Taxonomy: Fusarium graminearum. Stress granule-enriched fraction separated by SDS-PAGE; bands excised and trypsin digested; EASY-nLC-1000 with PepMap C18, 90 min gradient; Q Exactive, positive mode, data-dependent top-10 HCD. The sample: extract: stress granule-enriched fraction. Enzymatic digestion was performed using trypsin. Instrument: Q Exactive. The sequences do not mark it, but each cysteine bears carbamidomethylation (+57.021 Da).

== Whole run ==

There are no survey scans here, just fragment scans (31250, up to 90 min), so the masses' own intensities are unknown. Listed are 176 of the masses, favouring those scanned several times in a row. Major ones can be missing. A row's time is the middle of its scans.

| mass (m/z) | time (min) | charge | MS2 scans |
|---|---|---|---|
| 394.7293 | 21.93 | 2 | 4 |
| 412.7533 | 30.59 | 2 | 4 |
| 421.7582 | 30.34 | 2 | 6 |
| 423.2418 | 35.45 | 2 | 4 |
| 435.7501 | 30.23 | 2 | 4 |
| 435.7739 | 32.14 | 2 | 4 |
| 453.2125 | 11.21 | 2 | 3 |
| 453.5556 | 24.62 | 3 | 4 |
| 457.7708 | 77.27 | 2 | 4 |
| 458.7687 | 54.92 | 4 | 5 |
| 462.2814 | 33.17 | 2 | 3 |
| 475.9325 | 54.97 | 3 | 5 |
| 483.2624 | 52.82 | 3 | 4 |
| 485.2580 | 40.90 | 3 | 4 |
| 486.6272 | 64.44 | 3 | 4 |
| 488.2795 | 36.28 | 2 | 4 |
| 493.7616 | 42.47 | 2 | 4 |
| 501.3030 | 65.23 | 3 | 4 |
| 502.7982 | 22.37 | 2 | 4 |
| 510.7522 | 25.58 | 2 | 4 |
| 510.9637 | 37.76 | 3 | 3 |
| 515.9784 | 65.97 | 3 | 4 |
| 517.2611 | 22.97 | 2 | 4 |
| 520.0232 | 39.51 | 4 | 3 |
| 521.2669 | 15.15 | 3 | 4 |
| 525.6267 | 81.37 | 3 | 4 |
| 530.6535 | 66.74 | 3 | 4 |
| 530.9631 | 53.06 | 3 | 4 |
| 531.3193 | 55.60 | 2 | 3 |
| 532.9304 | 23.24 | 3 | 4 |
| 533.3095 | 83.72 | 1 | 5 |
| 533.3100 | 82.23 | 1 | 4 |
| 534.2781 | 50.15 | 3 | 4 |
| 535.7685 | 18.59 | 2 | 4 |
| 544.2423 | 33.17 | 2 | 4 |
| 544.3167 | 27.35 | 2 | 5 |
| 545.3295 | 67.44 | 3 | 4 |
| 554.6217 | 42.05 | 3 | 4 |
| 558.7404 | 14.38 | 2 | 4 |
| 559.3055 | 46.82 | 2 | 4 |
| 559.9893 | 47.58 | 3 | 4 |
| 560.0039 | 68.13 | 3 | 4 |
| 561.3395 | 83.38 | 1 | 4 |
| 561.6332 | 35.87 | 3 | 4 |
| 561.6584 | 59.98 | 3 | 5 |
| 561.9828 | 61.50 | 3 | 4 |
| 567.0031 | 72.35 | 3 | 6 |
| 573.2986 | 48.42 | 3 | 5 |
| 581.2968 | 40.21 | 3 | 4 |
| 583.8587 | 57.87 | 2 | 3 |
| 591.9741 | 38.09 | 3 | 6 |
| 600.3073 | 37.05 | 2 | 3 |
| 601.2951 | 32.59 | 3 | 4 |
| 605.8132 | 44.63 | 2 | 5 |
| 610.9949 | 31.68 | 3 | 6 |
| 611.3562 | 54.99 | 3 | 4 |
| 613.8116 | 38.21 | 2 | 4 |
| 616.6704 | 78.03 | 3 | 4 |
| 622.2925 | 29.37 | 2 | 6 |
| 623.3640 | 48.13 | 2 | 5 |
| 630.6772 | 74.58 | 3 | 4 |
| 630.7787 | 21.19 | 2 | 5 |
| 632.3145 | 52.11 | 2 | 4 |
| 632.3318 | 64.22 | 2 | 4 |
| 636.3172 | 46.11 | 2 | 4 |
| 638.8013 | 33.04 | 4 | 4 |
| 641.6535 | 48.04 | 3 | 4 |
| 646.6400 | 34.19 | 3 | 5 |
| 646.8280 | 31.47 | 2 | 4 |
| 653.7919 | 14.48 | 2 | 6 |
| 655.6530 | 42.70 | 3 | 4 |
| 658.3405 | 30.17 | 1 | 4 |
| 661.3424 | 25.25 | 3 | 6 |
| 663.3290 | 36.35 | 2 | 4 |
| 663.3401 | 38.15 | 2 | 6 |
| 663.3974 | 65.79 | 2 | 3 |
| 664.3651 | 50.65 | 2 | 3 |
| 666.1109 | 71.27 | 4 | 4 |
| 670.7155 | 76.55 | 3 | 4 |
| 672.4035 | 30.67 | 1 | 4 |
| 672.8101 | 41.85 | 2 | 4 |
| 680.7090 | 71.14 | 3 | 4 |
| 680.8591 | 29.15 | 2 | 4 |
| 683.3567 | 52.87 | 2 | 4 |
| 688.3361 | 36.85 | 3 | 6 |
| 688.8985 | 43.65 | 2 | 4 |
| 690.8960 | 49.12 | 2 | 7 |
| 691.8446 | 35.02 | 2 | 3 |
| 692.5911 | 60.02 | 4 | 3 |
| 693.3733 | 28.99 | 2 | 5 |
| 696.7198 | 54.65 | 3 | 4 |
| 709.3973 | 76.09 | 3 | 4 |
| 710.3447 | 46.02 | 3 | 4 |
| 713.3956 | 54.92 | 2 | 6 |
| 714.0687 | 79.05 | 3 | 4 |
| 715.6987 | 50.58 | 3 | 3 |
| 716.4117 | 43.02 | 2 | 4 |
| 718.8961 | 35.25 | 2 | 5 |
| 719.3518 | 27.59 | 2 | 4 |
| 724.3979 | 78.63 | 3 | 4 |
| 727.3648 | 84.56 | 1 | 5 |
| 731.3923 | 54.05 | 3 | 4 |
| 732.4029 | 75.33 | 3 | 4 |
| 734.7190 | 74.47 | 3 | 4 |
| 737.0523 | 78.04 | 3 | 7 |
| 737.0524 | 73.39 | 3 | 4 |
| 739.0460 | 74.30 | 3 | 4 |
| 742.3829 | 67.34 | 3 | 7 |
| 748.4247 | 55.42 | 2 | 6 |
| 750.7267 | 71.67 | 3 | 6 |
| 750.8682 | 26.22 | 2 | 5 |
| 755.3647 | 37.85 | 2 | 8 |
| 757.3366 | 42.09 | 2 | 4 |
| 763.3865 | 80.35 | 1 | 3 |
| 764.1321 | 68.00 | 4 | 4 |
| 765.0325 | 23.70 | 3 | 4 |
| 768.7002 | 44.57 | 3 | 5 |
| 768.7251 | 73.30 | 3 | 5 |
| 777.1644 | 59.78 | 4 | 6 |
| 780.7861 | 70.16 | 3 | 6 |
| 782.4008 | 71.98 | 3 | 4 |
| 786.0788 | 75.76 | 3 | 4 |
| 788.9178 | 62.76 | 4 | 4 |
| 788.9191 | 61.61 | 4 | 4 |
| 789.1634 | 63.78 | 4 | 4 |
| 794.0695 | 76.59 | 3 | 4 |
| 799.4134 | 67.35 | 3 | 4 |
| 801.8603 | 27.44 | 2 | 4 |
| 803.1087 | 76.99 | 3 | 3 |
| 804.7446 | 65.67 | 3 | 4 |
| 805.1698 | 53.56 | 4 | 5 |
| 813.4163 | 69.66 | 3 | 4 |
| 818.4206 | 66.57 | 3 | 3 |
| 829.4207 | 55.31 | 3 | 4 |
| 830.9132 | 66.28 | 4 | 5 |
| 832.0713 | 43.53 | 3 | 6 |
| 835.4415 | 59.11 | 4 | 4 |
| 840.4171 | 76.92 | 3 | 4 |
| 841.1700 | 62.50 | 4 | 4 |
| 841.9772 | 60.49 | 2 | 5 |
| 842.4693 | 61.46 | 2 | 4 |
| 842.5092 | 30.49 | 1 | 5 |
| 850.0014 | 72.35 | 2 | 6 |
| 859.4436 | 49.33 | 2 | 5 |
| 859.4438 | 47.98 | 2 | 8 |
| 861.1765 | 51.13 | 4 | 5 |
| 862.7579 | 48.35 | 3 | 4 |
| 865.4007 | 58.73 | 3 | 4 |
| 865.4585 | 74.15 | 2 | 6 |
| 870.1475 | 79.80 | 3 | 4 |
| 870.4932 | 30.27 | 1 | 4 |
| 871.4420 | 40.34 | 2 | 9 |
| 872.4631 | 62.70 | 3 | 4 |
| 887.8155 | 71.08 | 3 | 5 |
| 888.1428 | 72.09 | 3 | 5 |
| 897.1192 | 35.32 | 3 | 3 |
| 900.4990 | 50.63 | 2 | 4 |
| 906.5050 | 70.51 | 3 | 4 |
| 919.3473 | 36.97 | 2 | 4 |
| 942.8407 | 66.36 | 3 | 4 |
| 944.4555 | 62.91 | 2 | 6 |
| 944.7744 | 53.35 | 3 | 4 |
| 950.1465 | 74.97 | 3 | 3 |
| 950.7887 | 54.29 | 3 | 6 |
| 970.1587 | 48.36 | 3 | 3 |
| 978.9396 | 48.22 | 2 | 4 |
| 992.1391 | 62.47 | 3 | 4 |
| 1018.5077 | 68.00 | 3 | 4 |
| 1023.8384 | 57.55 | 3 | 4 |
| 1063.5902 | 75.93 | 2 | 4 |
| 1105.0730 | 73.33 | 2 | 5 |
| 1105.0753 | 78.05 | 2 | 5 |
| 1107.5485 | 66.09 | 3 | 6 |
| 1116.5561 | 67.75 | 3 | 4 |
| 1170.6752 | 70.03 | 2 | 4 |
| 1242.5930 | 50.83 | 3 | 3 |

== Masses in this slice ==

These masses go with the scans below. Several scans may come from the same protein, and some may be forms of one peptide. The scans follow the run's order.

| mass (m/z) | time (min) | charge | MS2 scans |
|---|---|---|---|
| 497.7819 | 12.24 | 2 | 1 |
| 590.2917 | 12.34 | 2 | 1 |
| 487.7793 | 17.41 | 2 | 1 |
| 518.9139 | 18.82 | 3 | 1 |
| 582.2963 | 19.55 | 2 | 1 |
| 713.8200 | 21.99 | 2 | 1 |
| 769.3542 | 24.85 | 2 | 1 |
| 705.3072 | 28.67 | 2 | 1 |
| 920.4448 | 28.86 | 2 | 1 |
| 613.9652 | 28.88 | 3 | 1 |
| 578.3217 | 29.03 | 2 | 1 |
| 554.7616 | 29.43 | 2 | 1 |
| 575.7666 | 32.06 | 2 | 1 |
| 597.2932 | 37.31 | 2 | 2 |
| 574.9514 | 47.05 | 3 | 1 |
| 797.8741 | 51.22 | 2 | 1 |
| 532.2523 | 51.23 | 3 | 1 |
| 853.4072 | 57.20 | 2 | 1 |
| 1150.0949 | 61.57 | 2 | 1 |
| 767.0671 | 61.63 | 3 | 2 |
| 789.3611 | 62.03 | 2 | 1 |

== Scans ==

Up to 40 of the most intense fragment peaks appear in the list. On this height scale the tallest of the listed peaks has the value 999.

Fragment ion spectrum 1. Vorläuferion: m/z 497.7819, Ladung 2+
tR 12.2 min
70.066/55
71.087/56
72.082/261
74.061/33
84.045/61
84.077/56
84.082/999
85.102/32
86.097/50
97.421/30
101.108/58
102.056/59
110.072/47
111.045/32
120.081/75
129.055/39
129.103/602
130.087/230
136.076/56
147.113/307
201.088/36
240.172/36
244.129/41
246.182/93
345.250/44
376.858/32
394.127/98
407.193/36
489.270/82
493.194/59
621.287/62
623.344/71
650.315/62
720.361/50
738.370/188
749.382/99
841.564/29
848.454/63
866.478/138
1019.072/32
Best candidate: KKDYDVVK, confident, 99%
Protein: Chromosome 2, complete genome (FG08593.1, I1RWC9, Gibberella zeae)
Peak annotations:
  147.113 y_1
  246.182 y_2
  345.250 y_3
  623.344 y_5
  738.370 y_6
  650.315 b_5
  749.382 b_6
  848.454 b_7
  129.103 y_1-H2O
  130.087 y_1-NH3
  720.361 y_6-H2O
  240.172 b_2-NH3
  101.108 a_1
  489.270 prec-NH3(2+)
  244.129 internal-KD
  394.127 internal-DYD
  407.193 internal-KDY
  493.194 internal-DYDV
  72.082 imm V
  84.082 imm K-NH3
  136.076 imm Y

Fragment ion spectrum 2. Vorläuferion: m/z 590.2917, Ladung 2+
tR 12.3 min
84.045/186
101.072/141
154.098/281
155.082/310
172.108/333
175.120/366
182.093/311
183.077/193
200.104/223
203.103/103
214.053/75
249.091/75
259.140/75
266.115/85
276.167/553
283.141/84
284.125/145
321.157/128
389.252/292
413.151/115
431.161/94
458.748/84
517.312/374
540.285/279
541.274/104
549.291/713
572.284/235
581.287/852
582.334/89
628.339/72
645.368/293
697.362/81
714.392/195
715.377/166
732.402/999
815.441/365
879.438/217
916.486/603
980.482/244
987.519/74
Best candidate: QATM[+15.9949]SQQITR, confident, 99%
Protein: Chromosome 2, complete genome (FG08593.1, I1RWC9, Gibberella zeae)
Peak annotations:
  175.120 y_1
  276.167 y_2
  389.252 y_3
  517.312 y_4
  645.368 y_5
  732.402 y_6
  879.438 y_7
  980.482 y_8
  200.104 b_2
  259.140 y_2-NH3
  628.339 y_5-NH3
  714.392 y_6-H2O
  715.377 y_6-NH3
  815.441 y_7-CH4SO
  916.486 y_8-CH4SO
  987.519 y_9-CH4SO
  182.093 b_2-H2O
  183.077 b_2-NH3
  283.141 b_3-H2O
  284.125 b_3-NH3
  431.161 b_4-NH3
  101.072 a_1
  172.108 a_2
  581.287 prec-H2O(2+)
  249.091 internal-TM[+15.9949]
  84.045 imm Q-NH3

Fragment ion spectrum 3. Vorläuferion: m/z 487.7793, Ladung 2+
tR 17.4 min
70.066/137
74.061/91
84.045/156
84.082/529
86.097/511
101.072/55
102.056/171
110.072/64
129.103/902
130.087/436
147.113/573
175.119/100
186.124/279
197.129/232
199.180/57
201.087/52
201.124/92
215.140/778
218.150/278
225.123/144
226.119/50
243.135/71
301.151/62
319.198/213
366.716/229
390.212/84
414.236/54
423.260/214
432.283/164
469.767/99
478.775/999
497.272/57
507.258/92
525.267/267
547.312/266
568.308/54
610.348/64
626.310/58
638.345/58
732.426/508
Best candidate: ELGKDITAK, confident, 99%
Protein: Chromosome 2, complete genome (FG08593.1, I1RWC9, Gibberella zeae)
Peak annotations:
  147.113 y_1
  218.150 y_2
  319.198 y_3
  432.283 y_4
  547.312 y_5
  732.426 y_7
  366.716 y_7(2+)
  423.260 y_8(2+)
  243.135 b_2
  129.103 y_1-H2O
  130.087 y_1-NH3
  201.124 y_2-NH3
  225.123 b_2-H2O
  525.267 b_5-H2O
  102.056 a_1
  215.140 a_2
  478.775 prec-H2O(2+)
  186.124 internal-GK
  301.151 internal-GKD
  414.236 internal-LGKD
  74.061 imm T
  84.045 imm E-H2O
  84.082 imm K-NH3
  86.097 imm L/I

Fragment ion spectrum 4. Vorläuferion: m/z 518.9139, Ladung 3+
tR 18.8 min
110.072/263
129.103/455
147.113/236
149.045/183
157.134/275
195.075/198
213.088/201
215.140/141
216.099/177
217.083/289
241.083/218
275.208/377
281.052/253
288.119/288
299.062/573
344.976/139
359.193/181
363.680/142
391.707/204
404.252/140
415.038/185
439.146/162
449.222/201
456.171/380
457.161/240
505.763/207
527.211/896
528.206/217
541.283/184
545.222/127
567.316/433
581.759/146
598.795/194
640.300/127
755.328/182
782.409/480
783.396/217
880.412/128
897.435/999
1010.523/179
Best candidate: QETDAIDSQYEKK, confident, 99%
Protein: Chromosome 2, complete genome (FG08593.1, I1RWC9, Gibberella zeae)
Peak annotations:
  147.113 y_1
  275.208 y_2
  404.252 y_3
  567.316 y_4
  782.409 y_6
  391.707 y_6(2+)
  897.435 y_7
  449.222 y_7(2+)
  1010.523 y_8
  505.763 y_8(2+)
  541.283 y_9(2+)
  598.795 y_10(2+)
  545.222 b_5
  129.103 y_1-H2O
  880.412 y_7-NH3
  241.083 b_2-NH3
  456.171 b_4-H2O
  457.161 b_4-NH3
  527.211 b_5-H2O
  640.300 b_6-H2O
  755.328 b_7-H2O
  216.099 internal-SQ
  217.083 internal-TD
  288.119 internal-TDA

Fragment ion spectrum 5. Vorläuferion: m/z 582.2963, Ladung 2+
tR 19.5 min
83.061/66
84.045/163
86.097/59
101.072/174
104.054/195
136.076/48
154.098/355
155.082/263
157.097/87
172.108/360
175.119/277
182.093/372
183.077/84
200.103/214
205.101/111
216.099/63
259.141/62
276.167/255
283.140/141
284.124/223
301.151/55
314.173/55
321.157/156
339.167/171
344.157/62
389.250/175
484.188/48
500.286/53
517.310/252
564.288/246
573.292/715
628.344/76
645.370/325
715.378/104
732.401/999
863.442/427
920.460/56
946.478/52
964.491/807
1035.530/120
Relative to scan 2, this peptide measures about 15.99 Da lighter. Recurring here: scan 2's b_2, y_1, y_2, y_3, y_4, y_5 and y_6. Moved by the same mass: that scan's y_7 to 863.442, y_8 to 964.491.
Best candidate: QATMSQQITR, confident, 99%
Protein: Chromosome 2, complete genome (FG08593.1, I1RWC9, Gibberella zeae)
Peak annotations:
  175.119 y_1
  276.167 y_2
  389.250 y_3
  517.310 y_4
  645.370 y_5
  732.401 y_6
  863.442 y_7
  964.491 y_8
  1035.530 y_9
  200.103 b_2
  301.151 b_3
  259.141 y_2-NH3
  500.286 y_4-NH3
  628.344 y_5-NH3
  715.378 y_6-NH3
  946.478 y_8-H2O
  182.093 b_2-H2O
  183.077 b_2-NH3
  283.140 b_3-H2O
  284.124 b_3-NH3
  101.072 a_1
  172.108 a_2
  573.292 prec-H2O(2+)
  216.099 internal-SQ
  344.157 internal-SQQ
  84.045 imm Q-NH3
  86.097 imm L/I
  104.054 imm M

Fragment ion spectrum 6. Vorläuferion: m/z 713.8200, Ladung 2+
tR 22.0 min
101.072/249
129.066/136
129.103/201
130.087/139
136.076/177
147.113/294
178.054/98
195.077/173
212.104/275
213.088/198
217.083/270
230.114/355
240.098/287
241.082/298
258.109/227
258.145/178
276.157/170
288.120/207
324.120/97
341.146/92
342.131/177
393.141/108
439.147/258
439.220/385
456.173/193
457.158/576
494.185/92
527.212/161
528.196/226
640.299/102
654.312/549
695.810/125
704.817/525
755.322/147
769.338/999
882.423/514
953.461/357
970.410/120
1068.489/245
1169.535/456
Relative to scan 4, the neutral mass is about 128.09 Da lighter. The peaks in common include that scan's y_1. Shifted by that mass: that scan's y_3 to 276.157 (y_2 here), y_4 to 439.220 (y_3 here), y_6 to 654.312 (y_5 here), y_7 to 769.338 (y_6 here), y_8 to 882.423 (y_7 here).
Best candidate: QETDAIDSQYEK, confident, 99%
Protein: Chromosome 2, complete genome (FG08593.1, I1RWC9, Gibberella zeae)
Peak annotations:
  147.113 y_1
  276.157 y_2
  439.220 y_3
  654.312 y_5
  769.338 y_6
  882.423 y_7
  953.461 y_8
  1068.489 y_9
  1169.535 y_10
  258.109 b_2
  129.103 y_1-H2O
  130.087 y_1-NH3
  258.145 y_2-H2O
  240.098 b_2-H2O
  241.082 b_2-NH3
  341.146 b_3-H2O
  342.131 b_3-NH3
  456.173 b_4-H2O
  457.158 b_4-NH3
  527.212 b_5-H2O
  528.196 b_5-NH3
  640.299 b_6-H2O
  755.322 b_7-H2O
  970.410 b_9-H2O
  101.072 a_1
  230.114 a_2
  704.817 prec-H2O(2+)
  217.083 internal-TD
  288.120 internal-TDA
  136.076 imm Y

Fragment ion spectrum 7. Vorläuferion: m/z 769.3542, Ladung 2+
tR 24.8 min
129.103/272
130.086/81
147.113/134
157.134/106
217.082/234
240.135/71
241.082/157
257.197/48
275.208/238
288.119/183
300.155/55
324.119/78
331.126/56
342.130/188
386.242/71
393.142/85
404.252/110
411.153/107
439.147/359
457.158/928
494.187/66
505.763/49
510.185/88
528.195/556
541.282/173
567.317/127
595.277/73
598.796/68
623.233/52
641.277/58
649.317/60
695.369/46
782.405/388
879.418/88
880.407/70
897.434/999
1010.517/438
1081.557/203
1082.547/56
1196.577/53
Compared with scan 4, the neutral mass is about 17.03 Da lighter. Recurring here: scan 4's y_3, y_4, y_6, y_7, y_8, y_8(2+), y_9(2+) and y_10(2+). Moved by the same mass: scan 4's b_5 to 528.195.
Best candidate: [-17.0265]-QETDAIDSQYEKK, confident, 99%
Protein: Chromosome 2, complete genome (FG08593.1, I1RWC9, Gibberella zeae)
Peak annotations:
  147.113 y_1
  275.208 y_2
  404.252 y_3
  567.317 y_4
  695.369 y_5
  782.405 y_6
  897.434 y_7
  1010.517 y_8
  505.763 y_8(2+)
  1081.557 y_9
  541.282 y_9(2+)
  1196.577 y_10
  598.796 y_10(2+)
  649.317 y_11(2+)
  241.082 b_2
  342.130 b_3
  457.158 b_4
  528.195 b_5
  641.277 b_6
  129.103 y_1-H2O
  130.086 y_1-NH3
  257.197 y_2-H2O
  386.242 y_3-H2O
  879.418 y_7-H2O
  880.407 y_7-NH3
  324.119 b_3-H2O
  439.147 b_4-H2O
  510.185 b_5-H2O
  217.082 internal-TD
  288.119 internal-TDA
  300.155 internal-DAI
  331.126 internal-DSQ
  494.187 internal-DSQY

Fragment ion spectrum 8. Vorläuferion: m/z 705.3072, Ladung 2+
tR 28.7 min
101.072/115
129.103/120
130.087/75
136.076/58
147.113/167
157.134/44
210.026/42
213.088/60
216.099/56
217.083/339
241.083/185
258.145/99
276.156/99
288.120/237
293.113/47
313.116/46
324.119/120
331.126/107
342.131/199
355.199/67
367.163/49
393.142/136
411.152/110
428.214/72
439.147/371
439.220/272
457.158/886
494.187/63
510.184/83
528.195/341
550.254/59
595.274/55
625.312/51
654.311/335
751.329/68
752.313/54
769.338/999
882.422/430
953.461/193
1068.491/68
Compared with scan 6, the neutral mass is about 17.03 Da lighter. Shared peaks include that scan's y_1, y_2, y_3, y_5, y_6, y_7, y_8 and y_9. Moved by the same mass: that scan's b_2 to 241.083.
Best candidate: [-17.0265]-QETDAIDSQYEK, confident, 99%
Protein: Chromosome 2, complete genome (FG08593.1, I1RWC9, Gibberella zeae)
Peak annotations:
  147.113 y_1
  276.156 y_2
  439.220 y_3
  654.311 y_5
  769.338 y_6
  882.422 y_7
  953.461 y_8
  1068.491 y_9
  241.083 b_2
  342.131 b_3
  457.158 b_4
  528.195 b_5
  129.103 y_1-H2O
  130.087 y_1-NH3
  258.145 y_2-H2O
  550.254 y_4-NH3
  751.329 y_6-H2O
  752.313 y_6-NH3
  324.119 b_3-H2O
  439.147 b_4-H2O
  510.184 b_5-H2O
  213.088 a_2
  216.099 internal-SQ
  217.083 internal-TD
  288.120 internal-TDA
  293.113 internal-YE
  313.116 internal-DSQ-H2O
  331.126 internal-DSQ
  494.187 internal-DSQY
  101.072 imm Q
  136.076 imm Y

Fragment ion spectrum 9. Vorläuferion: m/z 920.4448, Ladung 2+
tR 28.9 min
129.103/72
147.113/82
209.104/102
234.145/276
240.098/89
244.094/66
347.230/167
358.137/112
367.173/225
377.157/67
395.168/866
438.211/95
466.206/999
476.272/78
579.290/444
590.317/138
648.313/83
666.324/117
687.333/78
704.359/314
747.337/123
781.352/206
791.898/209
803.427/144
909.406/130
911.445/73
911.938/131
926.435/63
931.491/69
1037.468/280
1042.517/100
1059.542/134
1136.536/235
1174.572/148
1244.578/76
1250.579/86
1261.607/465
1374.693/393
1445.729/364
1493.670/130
Best candidate: [+42.0106]-SQHALSDQQVNNELSK, confident, 99%
Protein: Chromosome 2, complete genome (FG08593.1, I1RWC9, Gibberella zeae)
Peak annotations:
  147.113 y_1
  234.145 y_2
  347.230 y_3
  476.272 y_4
  590.317 y_5
  704.359 y_6
  803.427 y_7
  931.491 y_8
  1059.542 y_9
  1174.572 y_10
  1261.607 y_11
  1374.693 y_12
  1445.729 y_13
  791.898 y_14(2+)
  395.168 b_3
  466.206 b_4
  579.290 b_5
  666.324 b_6
  781.352 b_7
  909.406 b_8
  1037.468 b_9
  1136.536 b_10
  1250.579 b_11
  1493.670 b_13
  747.337 b_13(2+)
  129.103 y_1-H2O
  687.333 y_6-NH3
  1042.517 y_9-NH3
  1244.578 y_11-NH3
  240.098 b_2-H2O
  377.157 b_3-H2O
  648.313 b_6-H2O
  367.173 a_3
  438.211 a_4
  911.445 prec-H2O(2+)
  911.938 prec-NH3(2+)
  209.104 internal-HA
  244.094 internal-DQ
  358.137 internal-NNE

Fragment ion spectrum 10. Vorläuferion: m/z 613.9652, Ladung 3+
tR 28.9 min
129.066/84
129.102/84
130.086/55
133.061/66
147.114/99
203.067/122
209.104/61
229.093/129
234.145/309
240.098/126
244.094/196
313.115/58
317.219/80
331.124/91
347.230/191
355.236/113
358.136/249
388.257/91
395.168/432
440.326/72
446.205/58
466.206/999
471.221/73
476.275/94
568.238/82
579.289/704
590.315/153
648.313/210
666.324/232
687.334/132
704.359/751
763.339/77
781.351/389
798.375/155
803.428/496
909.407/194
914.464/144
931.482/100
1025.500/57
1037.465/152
The same neutral mass as scan 9, in a different charge state and at about the same time. Shared peaks include that scan's y_1, y_2, y_3, y_4, y_5, y_6, y_7 and y_8.
Best candidate: [+42.0106]-SQHALSDQQVNNELSK, confident, 99%
Protein: Chromosome 2, complete genome (FG08593.1, I1RWC9, Gibberella zeae)
Peak annotations:
  147.114 y_1
  234.145 y_2
  347.230 y_3
  476.275 y_4
  590.315 y_5
  704.359 y_6
  803.428 y_7
  931.482 y_8
  395.168 b_3
  466.206 b_4
  579.289 b_5
  666.324 b_6
  781.351 b_7
  909.407 b_8
  1037.465 b_9
  129.102 y_1-H2O
  130.086 y_1-NH3
  687.334 y_6-NH3
  914.464 y_8-NH3
  240.098 b_2-H2O
  648.313 b_6-H2O
  763.339 b_7-H2O
  446.205 b_8-H2O(2+)
  203.067 internal-SD
  209.104 internal-HA
  229.093 internal-NN
  244.094 internal-DQ
  313.115 internal-SDQ-H2O
  331.124 internal-SDQ
  358.136 internal-NNE
  471.221 internal-DQQV

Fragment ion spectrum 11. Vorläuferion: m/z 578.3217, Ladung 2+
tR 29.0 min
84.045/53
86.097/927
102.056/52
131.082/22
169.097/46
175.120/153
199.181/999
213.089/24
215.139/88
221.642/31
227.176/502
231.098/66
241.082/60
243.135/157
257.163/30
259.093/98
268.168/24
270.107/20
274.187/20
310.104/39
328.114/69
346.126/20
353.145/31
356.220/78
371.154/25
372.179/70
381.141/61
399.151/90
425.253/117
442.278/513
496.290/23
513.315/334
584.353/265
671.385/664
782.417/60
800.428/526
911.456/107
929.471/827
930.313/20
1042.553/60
Best candidate: LLEESAAPAVR, confident, 99%
Protein: Chromosome 2, complete genome (FG08593.1, I1RWC9, Gibberella zeae)
Peak annotations:
  175.120 y_1
  274.187 y_2
  442.278 y_4
  513.315 y_5
  257.163 y_5(2+)
  584.353 y_6
  671.385 y_7
  800.428 y_8
  929.471 y_9
  1042.553 y_10
  227.176 b_2
  356.220 b_3
  425.253 y_4-NH3
  496.290 y_5-NH3
  782.417 y_8-H2O
  911.456 y_9-H2O
  199.181 a_2
  169.097 internal-AP
  215.139 internal-LE-CO
  231.098 internal-EE-CO
  241.082 internal-EE-H2O
  243.135 internal-LE
  259.093 internal-EE
  268.168 internal-PAV
  328.114 internal-EES-H2O
  346.126 internal-EES
  372.179 internal-LEE
  84.045 imm E-H2O
  86.097 imm L/I
  102.056 imm E

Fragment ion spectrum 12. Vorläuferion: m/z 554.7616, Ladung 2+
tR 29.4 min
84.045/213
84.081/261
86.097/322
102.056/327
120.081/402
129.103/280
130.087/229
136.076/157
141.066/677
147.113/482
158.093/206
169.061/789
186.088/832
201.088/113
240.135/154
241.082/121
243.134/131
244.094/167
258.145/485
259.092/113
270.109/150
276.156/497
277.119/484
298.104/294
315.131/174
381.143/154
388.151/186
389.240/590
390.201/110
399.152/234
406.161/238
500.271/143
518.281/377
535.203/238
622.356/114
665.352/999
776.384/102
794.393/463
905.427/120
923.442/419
Best candidate: ANEEFEIEK, confident, 99%
Protein: Chromosome 2, complete genome (FG08593.1, I1RWC9, Gibberella zeae)
Peak annotations:
  147.113 y_1
  276.156 y_2
  389.240 y_3
  518.281 y_4
  665.352 y_5
  794.393 y_6
  923.442 y_7
  186.088 b_2
  315.131 b_3
  129.103 y_1-H2O
  130.087 y_1-NH3
  258.145 y_2-H2O
  500.271 y_4-H2O
  776.384 y_6-H2O
  905.427 y_7-H2O
  169.061 b_2-NH3
  298.104 b_3-NH3
  158.093 a_2
  241.082 internal-EE-H2O
  243.134 internal-EI
  244.094 internal-NE
  259.092 internal-EE
  277.119 internal-EF
  388.151 internal-EEF-H2O
  390.201 internal-FEI
  406.161 internal-EEF
  535.203 internal-EEFE
  84.045 imm E-H2O
  84.081 imm K-NH3
  86.097 imm L/I
  102.056 imm E
  120.081 imm F

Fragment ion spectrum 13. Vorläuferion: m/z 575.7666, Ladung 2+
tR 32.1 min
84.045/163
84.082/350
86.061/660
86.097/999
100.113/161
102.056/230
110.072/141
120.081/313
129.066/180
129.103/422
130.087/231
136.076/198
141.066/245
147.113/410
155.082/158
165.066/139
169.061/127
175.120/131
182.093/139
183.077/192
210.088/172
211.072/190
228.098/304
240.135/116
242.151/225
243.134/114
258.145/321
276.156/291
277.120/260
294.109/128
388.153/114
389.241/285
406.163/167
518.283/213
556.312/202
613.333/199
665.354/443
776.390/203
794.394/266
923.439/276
Compared with scan 12, the neutral mass is about 42.01 Da heavier. Shared peaks include scan 12's y_1, y_2, y_3, y_4, y_5, y_6 and y_7. Shifted by that mass: that scan's b_2 to 228.098.
Best candidate: [+42.0106]-ANEEFEIEK, likely, 80%
Protein: Chromosome 2, complete genome (FG08593.1, I1RWC9, Gibberella zeae), if the peptide is right
Peak annotations:
  147.113 y_1
  276.156 y_2
  389.241 y_3
  518.283 y_4
  665.354 y_5
  794.394 y_6
  923.439 y_7
  228.098 b_2
  129.103 y_1-H2O
  130.087 y_1-NH3
  258.145 y_2-H2O
  776.390 y_6-H2O
  210.088 b_2-H2O
  211.072 b_2-NH3
  86.061 a_1
  243.134 internal-EI
  277.120 internal-EF
  388.153 internal-EEF-H2O
  406.163 internal-EEF
  84.045 imm E-H2O
  84.082 imm K-NH3
  86.097 imm L/I
  102.056 imm E
  120.081 imm F

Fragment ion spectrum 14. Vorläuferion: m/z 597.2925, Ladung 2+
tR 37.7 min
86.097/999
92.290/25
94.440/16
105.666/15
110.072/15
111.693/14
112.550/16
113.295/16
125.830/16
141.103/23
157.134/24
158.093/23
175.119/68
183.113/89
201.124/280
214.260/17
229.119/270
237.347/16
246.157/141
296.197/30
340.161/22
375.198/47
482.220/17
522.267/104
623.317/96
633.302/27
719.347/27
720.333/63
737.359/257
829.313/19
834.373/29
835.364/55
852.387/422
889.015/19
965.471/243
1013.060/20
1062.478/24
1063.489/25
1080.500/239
Best candidate: IDIDNTFEAR, confident, 99%
Protein: Chromosome 2, complete genome (FG08593.1, I1RWC9, Gibberella zeae)
Peak annotations:
  175.119 y_1
  246.157 y_2
  375.198 y_3
  522.267 y_4
  623.317 y_5
  737.359 y_6
  852.387 y_7
  965.471 y_8
  1080.500 y_9
  229.119 b_2
  158.093 y_1-NH3
  719.347 y_6-H2O
  720.333 y_6-NH3
  834.373 y_7-H2O
  835.364 y_7-NH3
  1062.478 y_9-H2O
  201.124 a_2
  86.097 imm L/I
  1063.489 y_9-H2O+i

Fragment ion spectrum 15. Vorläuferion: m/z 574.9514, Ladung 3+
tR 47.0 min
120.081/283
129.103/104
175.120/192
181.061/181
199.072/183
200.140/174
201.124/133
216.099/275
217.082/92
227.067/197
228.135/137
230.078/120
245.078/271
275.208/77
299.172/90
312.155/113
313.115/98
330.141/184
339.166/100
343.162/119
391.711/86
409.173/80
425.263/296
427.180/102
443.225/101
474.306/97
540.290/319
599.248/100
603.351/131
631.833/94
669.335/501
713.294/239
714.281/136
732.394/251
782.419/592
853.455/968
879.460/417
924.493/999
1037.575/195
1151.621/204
Best candidate: QEMLDNIFEEAQKK, probable, 90%
Protein: Chromosome 2, complete genome (FG08593.1, I1RWC9, Gibberella zeae)
Peak annotations:
  275.208 y_2
  474.306 y_4
  603.351 y_5
  732.394 y_6
  879.460 y_7
  129.103 y_1-H2O
  599.248 b_5-H2O
  713.294 b_6-H2O
  714.281 b_6-NH3
  120.081 imm F

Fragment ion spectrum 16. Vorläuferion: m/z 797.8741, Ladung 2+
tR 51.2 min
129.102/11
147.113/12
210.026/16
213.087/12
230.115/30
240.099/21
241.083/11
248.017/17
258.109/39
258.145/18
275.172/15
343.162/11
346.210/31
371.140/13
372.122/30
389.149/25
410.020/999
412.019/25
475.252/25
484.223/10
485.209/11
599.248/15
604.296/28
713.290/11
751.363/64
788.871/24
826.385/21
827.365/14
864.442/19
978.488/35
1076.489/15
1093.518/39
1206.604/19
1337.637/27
Against scan 15, this peptide measures about 128.10 Da lighter. Moved by the same mass: that scan's y_2 to 147.113 (y_1 here), y_4 to 346.210 (y_3 here), y_5 to 475.252 (y_4 here), y_6 to 604.296 (y_5 here), y_7 to 751.363 (y_6 here).
Best candidate: QEMLDNIFEEAQK, confident, 99%
Protein: Chromosome 2, complete genome (FG08593.1, I1RWC9, Gibberella zeae)
Peak annotations:
  147.113 y_1
  275.172 y_2
  346.210 y_3
  475.252 y_4
  604.296 y_5
  751.363 y_6
  864.442 y_7
  978.488 y_8
  1093.518 y_9
  1206.604 y_10
  1337.637 y_11
  258.109 b_2
  389.149 b_3
  129.102 y_1-H2O
  258.145 y_2-NH3
  1076.489 y_9-NH3
  240.099 b_2-H2O
  241.083 b_2-NH3
  371.140 b_3-H2O
  372.122 b_3-NH3
  484.223 b_4-H2O
  485.209 b_4-NH3
  599.248 b_5-H2O
  713.290 b_6-H2O
  826.385 b_7-H2O
  827.365 b_7-NH3
  230.115 a_2
  788.871 prec-H2O(2+)
  343.162 internal-LDN

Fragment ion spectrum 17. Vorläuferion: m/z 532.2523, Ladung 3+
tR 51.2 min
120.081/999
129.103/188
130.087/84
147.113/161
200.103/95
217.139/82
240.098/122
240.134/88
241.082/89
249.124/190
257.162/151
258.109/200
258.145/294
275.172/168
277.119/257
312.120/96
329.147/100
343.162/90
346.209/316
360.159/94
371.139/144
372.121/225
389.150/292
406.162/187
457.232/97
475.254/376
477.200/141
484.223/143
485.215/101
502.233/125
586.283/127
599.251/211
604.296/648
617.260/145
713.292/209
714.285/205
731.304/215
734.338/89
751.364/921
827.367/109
Same neutral mass as scan 16, at another charge and at about the same time. The peaks in common include that scan's b_2, b_3, y_1, y_2, y_3, y_4, y_5 and y_6.
Best candidate: QEMLDNIFEEAQK, confident, 99%
Protein: Chromosome 2, complete genome (FG08593.1, I1RWC9, Gibberella zeae)
Peak annotations:
  147.113 y_1
  275.172 y_2
  346.209 y_3
  475.254 y_4
  604.296 y_5
  751.364 y_6
  258.109 b_2
  389.150 b_3
  502.233 b_4
  617.260 b_5
  731.304 b_6
  129.103 y_1-H2O
  130.087 y_1-NH3
  257.162 y_2-H2O
  258.145 y_2-NH3
  586.283 y_5-H2O
  734.338 y_6-NH3
  240.098 b_2-H2O
  241.082 b_2-NH3
  371.139 b_3-H2O
  372.121 b_3-NH3
  484.223 b_4-H2O
  599.251 b_5-H2O
  713.292 b_6-H2O
  714.285 b_6-NH3
  827.367 b_7-NH3
  200.103 internal-AQ
  249.124 internal-FE-CO
  277.119 internal-FE
  329.147 internal-EAQ
  343.162 internal-LDN
  360.159 internal-MLD
  406.162 internal-FEE
  477.200 internal-FEEA
  120.081 imm F

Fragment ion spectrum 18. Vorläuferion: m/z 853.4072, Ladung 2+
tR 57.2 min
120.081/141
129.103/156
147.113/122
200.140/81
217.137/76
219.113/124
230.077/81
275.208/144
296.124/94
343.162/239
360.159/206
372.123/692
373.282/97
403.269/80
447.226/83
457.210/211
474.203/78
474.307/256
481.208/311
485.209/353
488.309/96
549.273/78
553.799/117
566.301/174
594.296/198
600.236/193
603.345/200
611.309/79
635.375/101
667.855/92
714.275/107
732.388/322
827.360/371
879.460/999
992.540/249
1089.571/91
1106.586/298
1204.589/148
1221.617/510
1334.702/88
Compared with scan 15, the neutral mass is about 17.03 Da lighter. The peaks in common include scan 15's y_2, y_4, y_5, y_6 and y_7.
Best candidate: [-17.0265]-QEMLDNIFEEAQKK, confident, 99%
Protein: Chromosome 2, complete genome (FG08593.1, I1RWC9, Gibberella zeae)
Peak annotations:
  147.113 y_1
  275.208 y_2
  403.269 y_3
  474.307 y_4
  603.345 y_5
  732.388 y_6
  879.460 y_7
  992.540 y_8
  1106.586 y_9
  553.799 y_9(2+)
  1221.617 y_10
  611.309 y_10(2+)
  1334.702 y_11
  667.855 y_11(2+)
  372.123 b_3
  485.209 b_4
  600.236 b_5
  714.275 b_6
  827.360 b_7
  129.103 y_1-H2O
  1089.571 y_9-NH3
  1204.589 y_10-NH3
  457.210 a_4
  230.077 internal-DN
  343.162 internal-LDN
  360.159 internal-MLD
  474.203 internal-MLDN
  120.081 imm F

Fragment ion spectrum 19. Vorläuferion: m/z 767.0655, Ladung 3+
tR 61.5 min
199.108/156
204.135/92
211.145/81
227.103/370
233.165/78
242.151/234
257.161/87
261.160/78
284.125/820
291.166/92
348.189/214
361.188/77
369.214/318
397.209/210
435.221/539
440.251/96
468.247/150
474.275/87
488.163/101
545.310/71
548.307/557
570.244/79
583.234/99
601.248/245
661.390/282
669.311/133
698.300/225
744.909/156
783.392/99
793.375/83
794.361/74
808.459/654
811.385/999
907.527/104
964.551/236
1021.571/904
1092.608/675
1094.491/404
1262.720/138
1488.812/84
Best candidate: IQEDDPLPEGIAGGVFIISGSGK, confident, 99%
Protein: Chromosome 2, complete genome (FG08593.1, I1RWC9, Gibberella zeae)
Peak annotations:
  204.135 y_2
  291.166 y_3
  348.189 y_4
  435.221 y_5
  548.307 y_6
  661.390 y_7
  808.459 y_8
  907.527 y_9
  964.551 y_10
  1021.571 y_11
  1092.608 y_12
  1262.720 y_14
  1488.812 y_16
  744.909 y_16(2+)
  242.151 b_2
  601.248 b_5
  698.300 b_6
  811.385 b_7
  583.234 b_5-H2O
  793.375 b_7-H2O
  794.361 b_7-NH3
  783.392 a_7
  199.108 internal-PE-CO
  211.145 internal-PL
  227.103 internal-PE
  233.165 internal-FI-CO
  261.160 internal-FI
  284.125 internal-PEG
  361.188 internal-GGVF
  397.209 internal-LPEG
  468.247 internal-PEGIA
  488.163 internal-QEDD

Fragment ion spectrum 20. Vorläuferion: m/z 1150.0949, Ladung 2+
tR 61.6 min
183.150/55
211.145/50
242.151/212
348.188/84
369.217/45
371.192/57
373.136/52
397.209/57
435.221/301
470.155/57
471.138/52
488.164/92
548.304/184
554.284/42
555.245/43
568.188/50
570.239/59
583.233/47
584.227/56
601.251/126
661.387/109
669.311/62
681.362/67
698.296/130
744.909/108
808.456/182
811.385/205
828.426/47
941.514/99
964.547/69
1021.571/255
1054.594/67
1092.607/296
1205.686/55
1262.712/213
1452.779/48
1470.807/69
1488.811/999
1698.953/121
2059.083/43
The same neutral mass as scan 19, at another charge and at about the same time. Recurring here: scan 19's y_7, y_8, y_10, y_11, y_12, y_14, y_16 and y_16(2+).
Best candidate: IQEDDPLPEGIAGGVFIISGSGK, confident, 99%
Protein: Chromosome 2, complete genome (FG08593.1, I1RWC9, Gibberella zeae)
Peak annotations:
  348.188 y_4
  435.221 y_5
  548.304 y_6
  661.387 y_7
  808.456 y_8
  964.547 y_10
  1021.571 y_11
  1092.607 y_12
  1205.686 y_13
  1262.712 y_14
  1488.811 y_16
  744.909 y_16(2+)
  1698.953 y_18
  242.151 b_2
  371.192 b_3
  601.251 b_5
  698.296 b_6
  811.385 b_7
  1470.807 y_16-H2O
  583.233 b_5-H2O
  584.227 b_5-NH3
  183.150 internal-PL-CO
  211.145 internal-PL
  373.136 internal-QED
  397.209 internal-LPEG
  488.164 internal-QEDD

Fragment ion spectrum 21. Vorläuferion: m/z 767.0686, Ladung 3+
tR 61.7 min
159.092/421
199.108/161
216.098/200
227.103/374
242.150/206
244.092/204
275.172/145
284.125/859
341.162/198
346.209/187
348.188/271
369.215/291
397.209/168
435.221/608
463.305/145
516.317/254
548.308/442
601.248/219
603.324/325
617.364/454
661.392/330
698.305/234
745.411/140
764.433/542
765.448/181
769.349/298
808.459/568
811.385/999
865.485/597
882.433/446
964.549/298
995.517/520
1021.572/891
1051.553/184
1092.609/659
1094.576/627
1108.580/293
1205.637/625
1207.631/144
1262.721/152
Best candidate: NESTTVHLLVPGWTFTGLAGAK, possible, 60% or IQEDDPLPEGIAGGVFIISGSGK, unlikely, 30%
Peak annotations (best match):
  275.172 y_3
  346.209 y_4
  516.317 y_6
  617.364 y_7
  764.433 y_8
  865.485 y_9
  1051.553 y_10
  1108.580 y_11
  1205.637 y_12
  603.324 y_12(2+)
  244.092 b_2
  769.349 b_7
  882.433 b_8
  995.517 b_9
  1094.576 b_10
  216.098 a_2
  242.150 internal-GLA
  341.162 internal-PGW
  463.305 internal-VHLL
  159.092 imm W

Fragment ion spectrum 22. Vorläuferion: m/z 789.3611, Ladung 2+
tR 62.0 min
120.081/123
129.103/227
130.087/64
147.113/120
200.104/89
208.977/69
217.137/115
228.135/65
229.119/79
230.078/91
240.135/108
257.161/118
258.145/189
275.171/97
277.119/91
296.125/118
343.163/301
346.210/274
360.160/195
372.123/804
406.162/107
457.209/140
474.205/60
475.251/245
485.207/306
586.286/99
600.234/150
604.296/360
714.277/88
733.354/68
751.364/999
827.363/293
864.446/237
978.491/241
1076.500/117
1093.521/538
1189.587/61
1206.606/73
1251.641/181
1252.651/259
Against scan 16, the neutral mass is about 17.03 Da lighter. Recurring here: scan 16's y_3, y_4, y_5, y_6, y_7, y_8, y_9 and y_10. Moved by the same mass: scan 16's b_3 to 372.123.
Best candidate: [-17.0265]-QEMLDNIFEEAQK, confident, 99%
Protein: Chromosome 2, complete genome (FG08593.1, I1RWC9, Gibberella zeae)
Peak annotations:
  147.113 y_1
  275.171 y_2
  346.210 y_3
  475.251 y_4
  604.296 y_5
  751.364 y_6
  864.446 y_7
  978.491 y_8
  1093.521 y_9
  1206.606 y_10
  372.123 b_3
  485.207 b_4
  600.234 b_5
  714.277 b_6
  827.363 b_7
  129.103 y_1-H2O
  130.087 y_1-NH3
  257.161 y_2-H2O
  258.145 y_2-NH3
  586.286 y_5-H2O
  733.354 y_6-H2O
  1076.500 y_9-NH3
  1189.587 y_10-NH3
  457.209 a_4
  200.104 internal-AQ
  228.135 internal-NI
  229.119 internal-LD
  230.078 internal-DN
  277.119 internal-FE
  343.163 internal-LDN
  360.160 internal-MLD
  406.162 internal-FEE
  474.205 internal-MLDN
  120.081 imm F

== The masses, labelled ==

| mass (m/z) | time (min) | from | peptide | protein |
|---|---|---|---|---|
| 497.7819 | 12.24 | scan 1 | KKDYDVVK | Chromosome 2, complete genome (I1RWC9) |
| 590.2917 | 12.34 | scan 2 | QATM[+15.9949]SQQITR | Chromosome 2, complete genome (I1RWC9) |
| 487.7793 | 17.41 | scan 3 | ELGKDITAK | Chromosome 2, complete genome (I1RWC9) |
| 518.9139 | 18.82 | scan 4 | QETDAIDSQYEKK | Chromosome 2, complete genome (I1RWC9) |
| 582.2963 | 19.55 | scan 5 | QATMSQQITR | Chromosome 2, complete genome (I1RWC9) |
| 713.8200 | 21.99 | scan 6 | QETDAIDSQYEK | Chromosome 2, complete genome (I1RWC9) |
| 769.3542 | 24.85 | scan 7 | [-17.0265]-QETDAIDSQYEKK | Chromosome 2, complete genome (I1RWC9) |
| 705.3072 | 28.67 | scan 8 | [-17.0265]-QETDAIDSQYEK | Chromosome 2, complete genome (I1RWC9) |
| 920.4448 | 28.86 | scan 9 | [+42.0106]-SQHALSDQQVNNELSK | Chromosome 2, complete genome (I1RWC9) |
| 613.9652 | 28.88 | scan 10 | [+42.0106]-SQHALSDQQVNNELSK | Chromosome 2, complete genome (I1RWC9) |
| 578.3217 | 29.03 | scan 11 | LLEESAAPAVR | Chromosome 2, complete genome (I1RWC9) |
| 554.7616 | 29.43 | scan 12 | ANEEFEIEK | Chromosome 2, complete genome (I1RWC9) |
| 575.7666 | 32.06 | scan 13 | [+42.0106]-ANEEFEIEK (uncertain) | Chromosome 2, complete genome (I1RWC9), if the peptide is right |
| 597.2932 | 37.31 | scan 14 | IDIDNTFEAR | Chromosome 2, complete genome (I1RWC9) |
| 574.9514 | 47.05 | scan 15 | QEMLDNIFEEAQKK | Chromosome 2, complete genome (I1RWC9) |
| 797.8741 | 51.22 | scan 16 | QEMLDNIFEEAQK | Chromosome 2, complete genome (I1RWC9) |
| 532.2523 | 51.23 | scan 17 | QEMLDNIFEEAQK | Chromosome 2, complete genome (I1RWC9) |
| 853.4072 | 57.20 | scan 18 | [-17.0265]-QEMLDNIFEEAQKK | Chromosome 2, complete genome (I1RWC9) |
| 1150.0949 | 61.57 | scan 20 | IQEDDPLPEGIAGGVFIISGSGK | Chromosome 2, complete genome (I1RWC9) |
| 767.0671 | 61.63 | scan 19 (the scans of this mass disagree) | IQEDDPLPEGIAGGVFIISGSGK | Chromosome 2, complete genome (I1RWC9) |
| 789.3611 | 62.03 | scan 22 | [-17.0265]-QEMLDNIFEEAQK | Chromosome 2, complete genome (I1RWC9) |

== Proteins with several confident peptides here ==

- Scans 1, 2, 3, 4, 5, 6, 7, 8, 9, 10, 11, 12, 14, 15, 16, 17, 18, 19, 20 and 22: 12 peptides of Chromosome 2, complete genome (FG08593.1, I1RWC9, Gibberella zeae). These scans cover residues 2-17, 37-45, 51-63, 66-75, 91-104, 141-148, 161-202 and 205-215 of its 229 residues. Scan 13 may belong here too.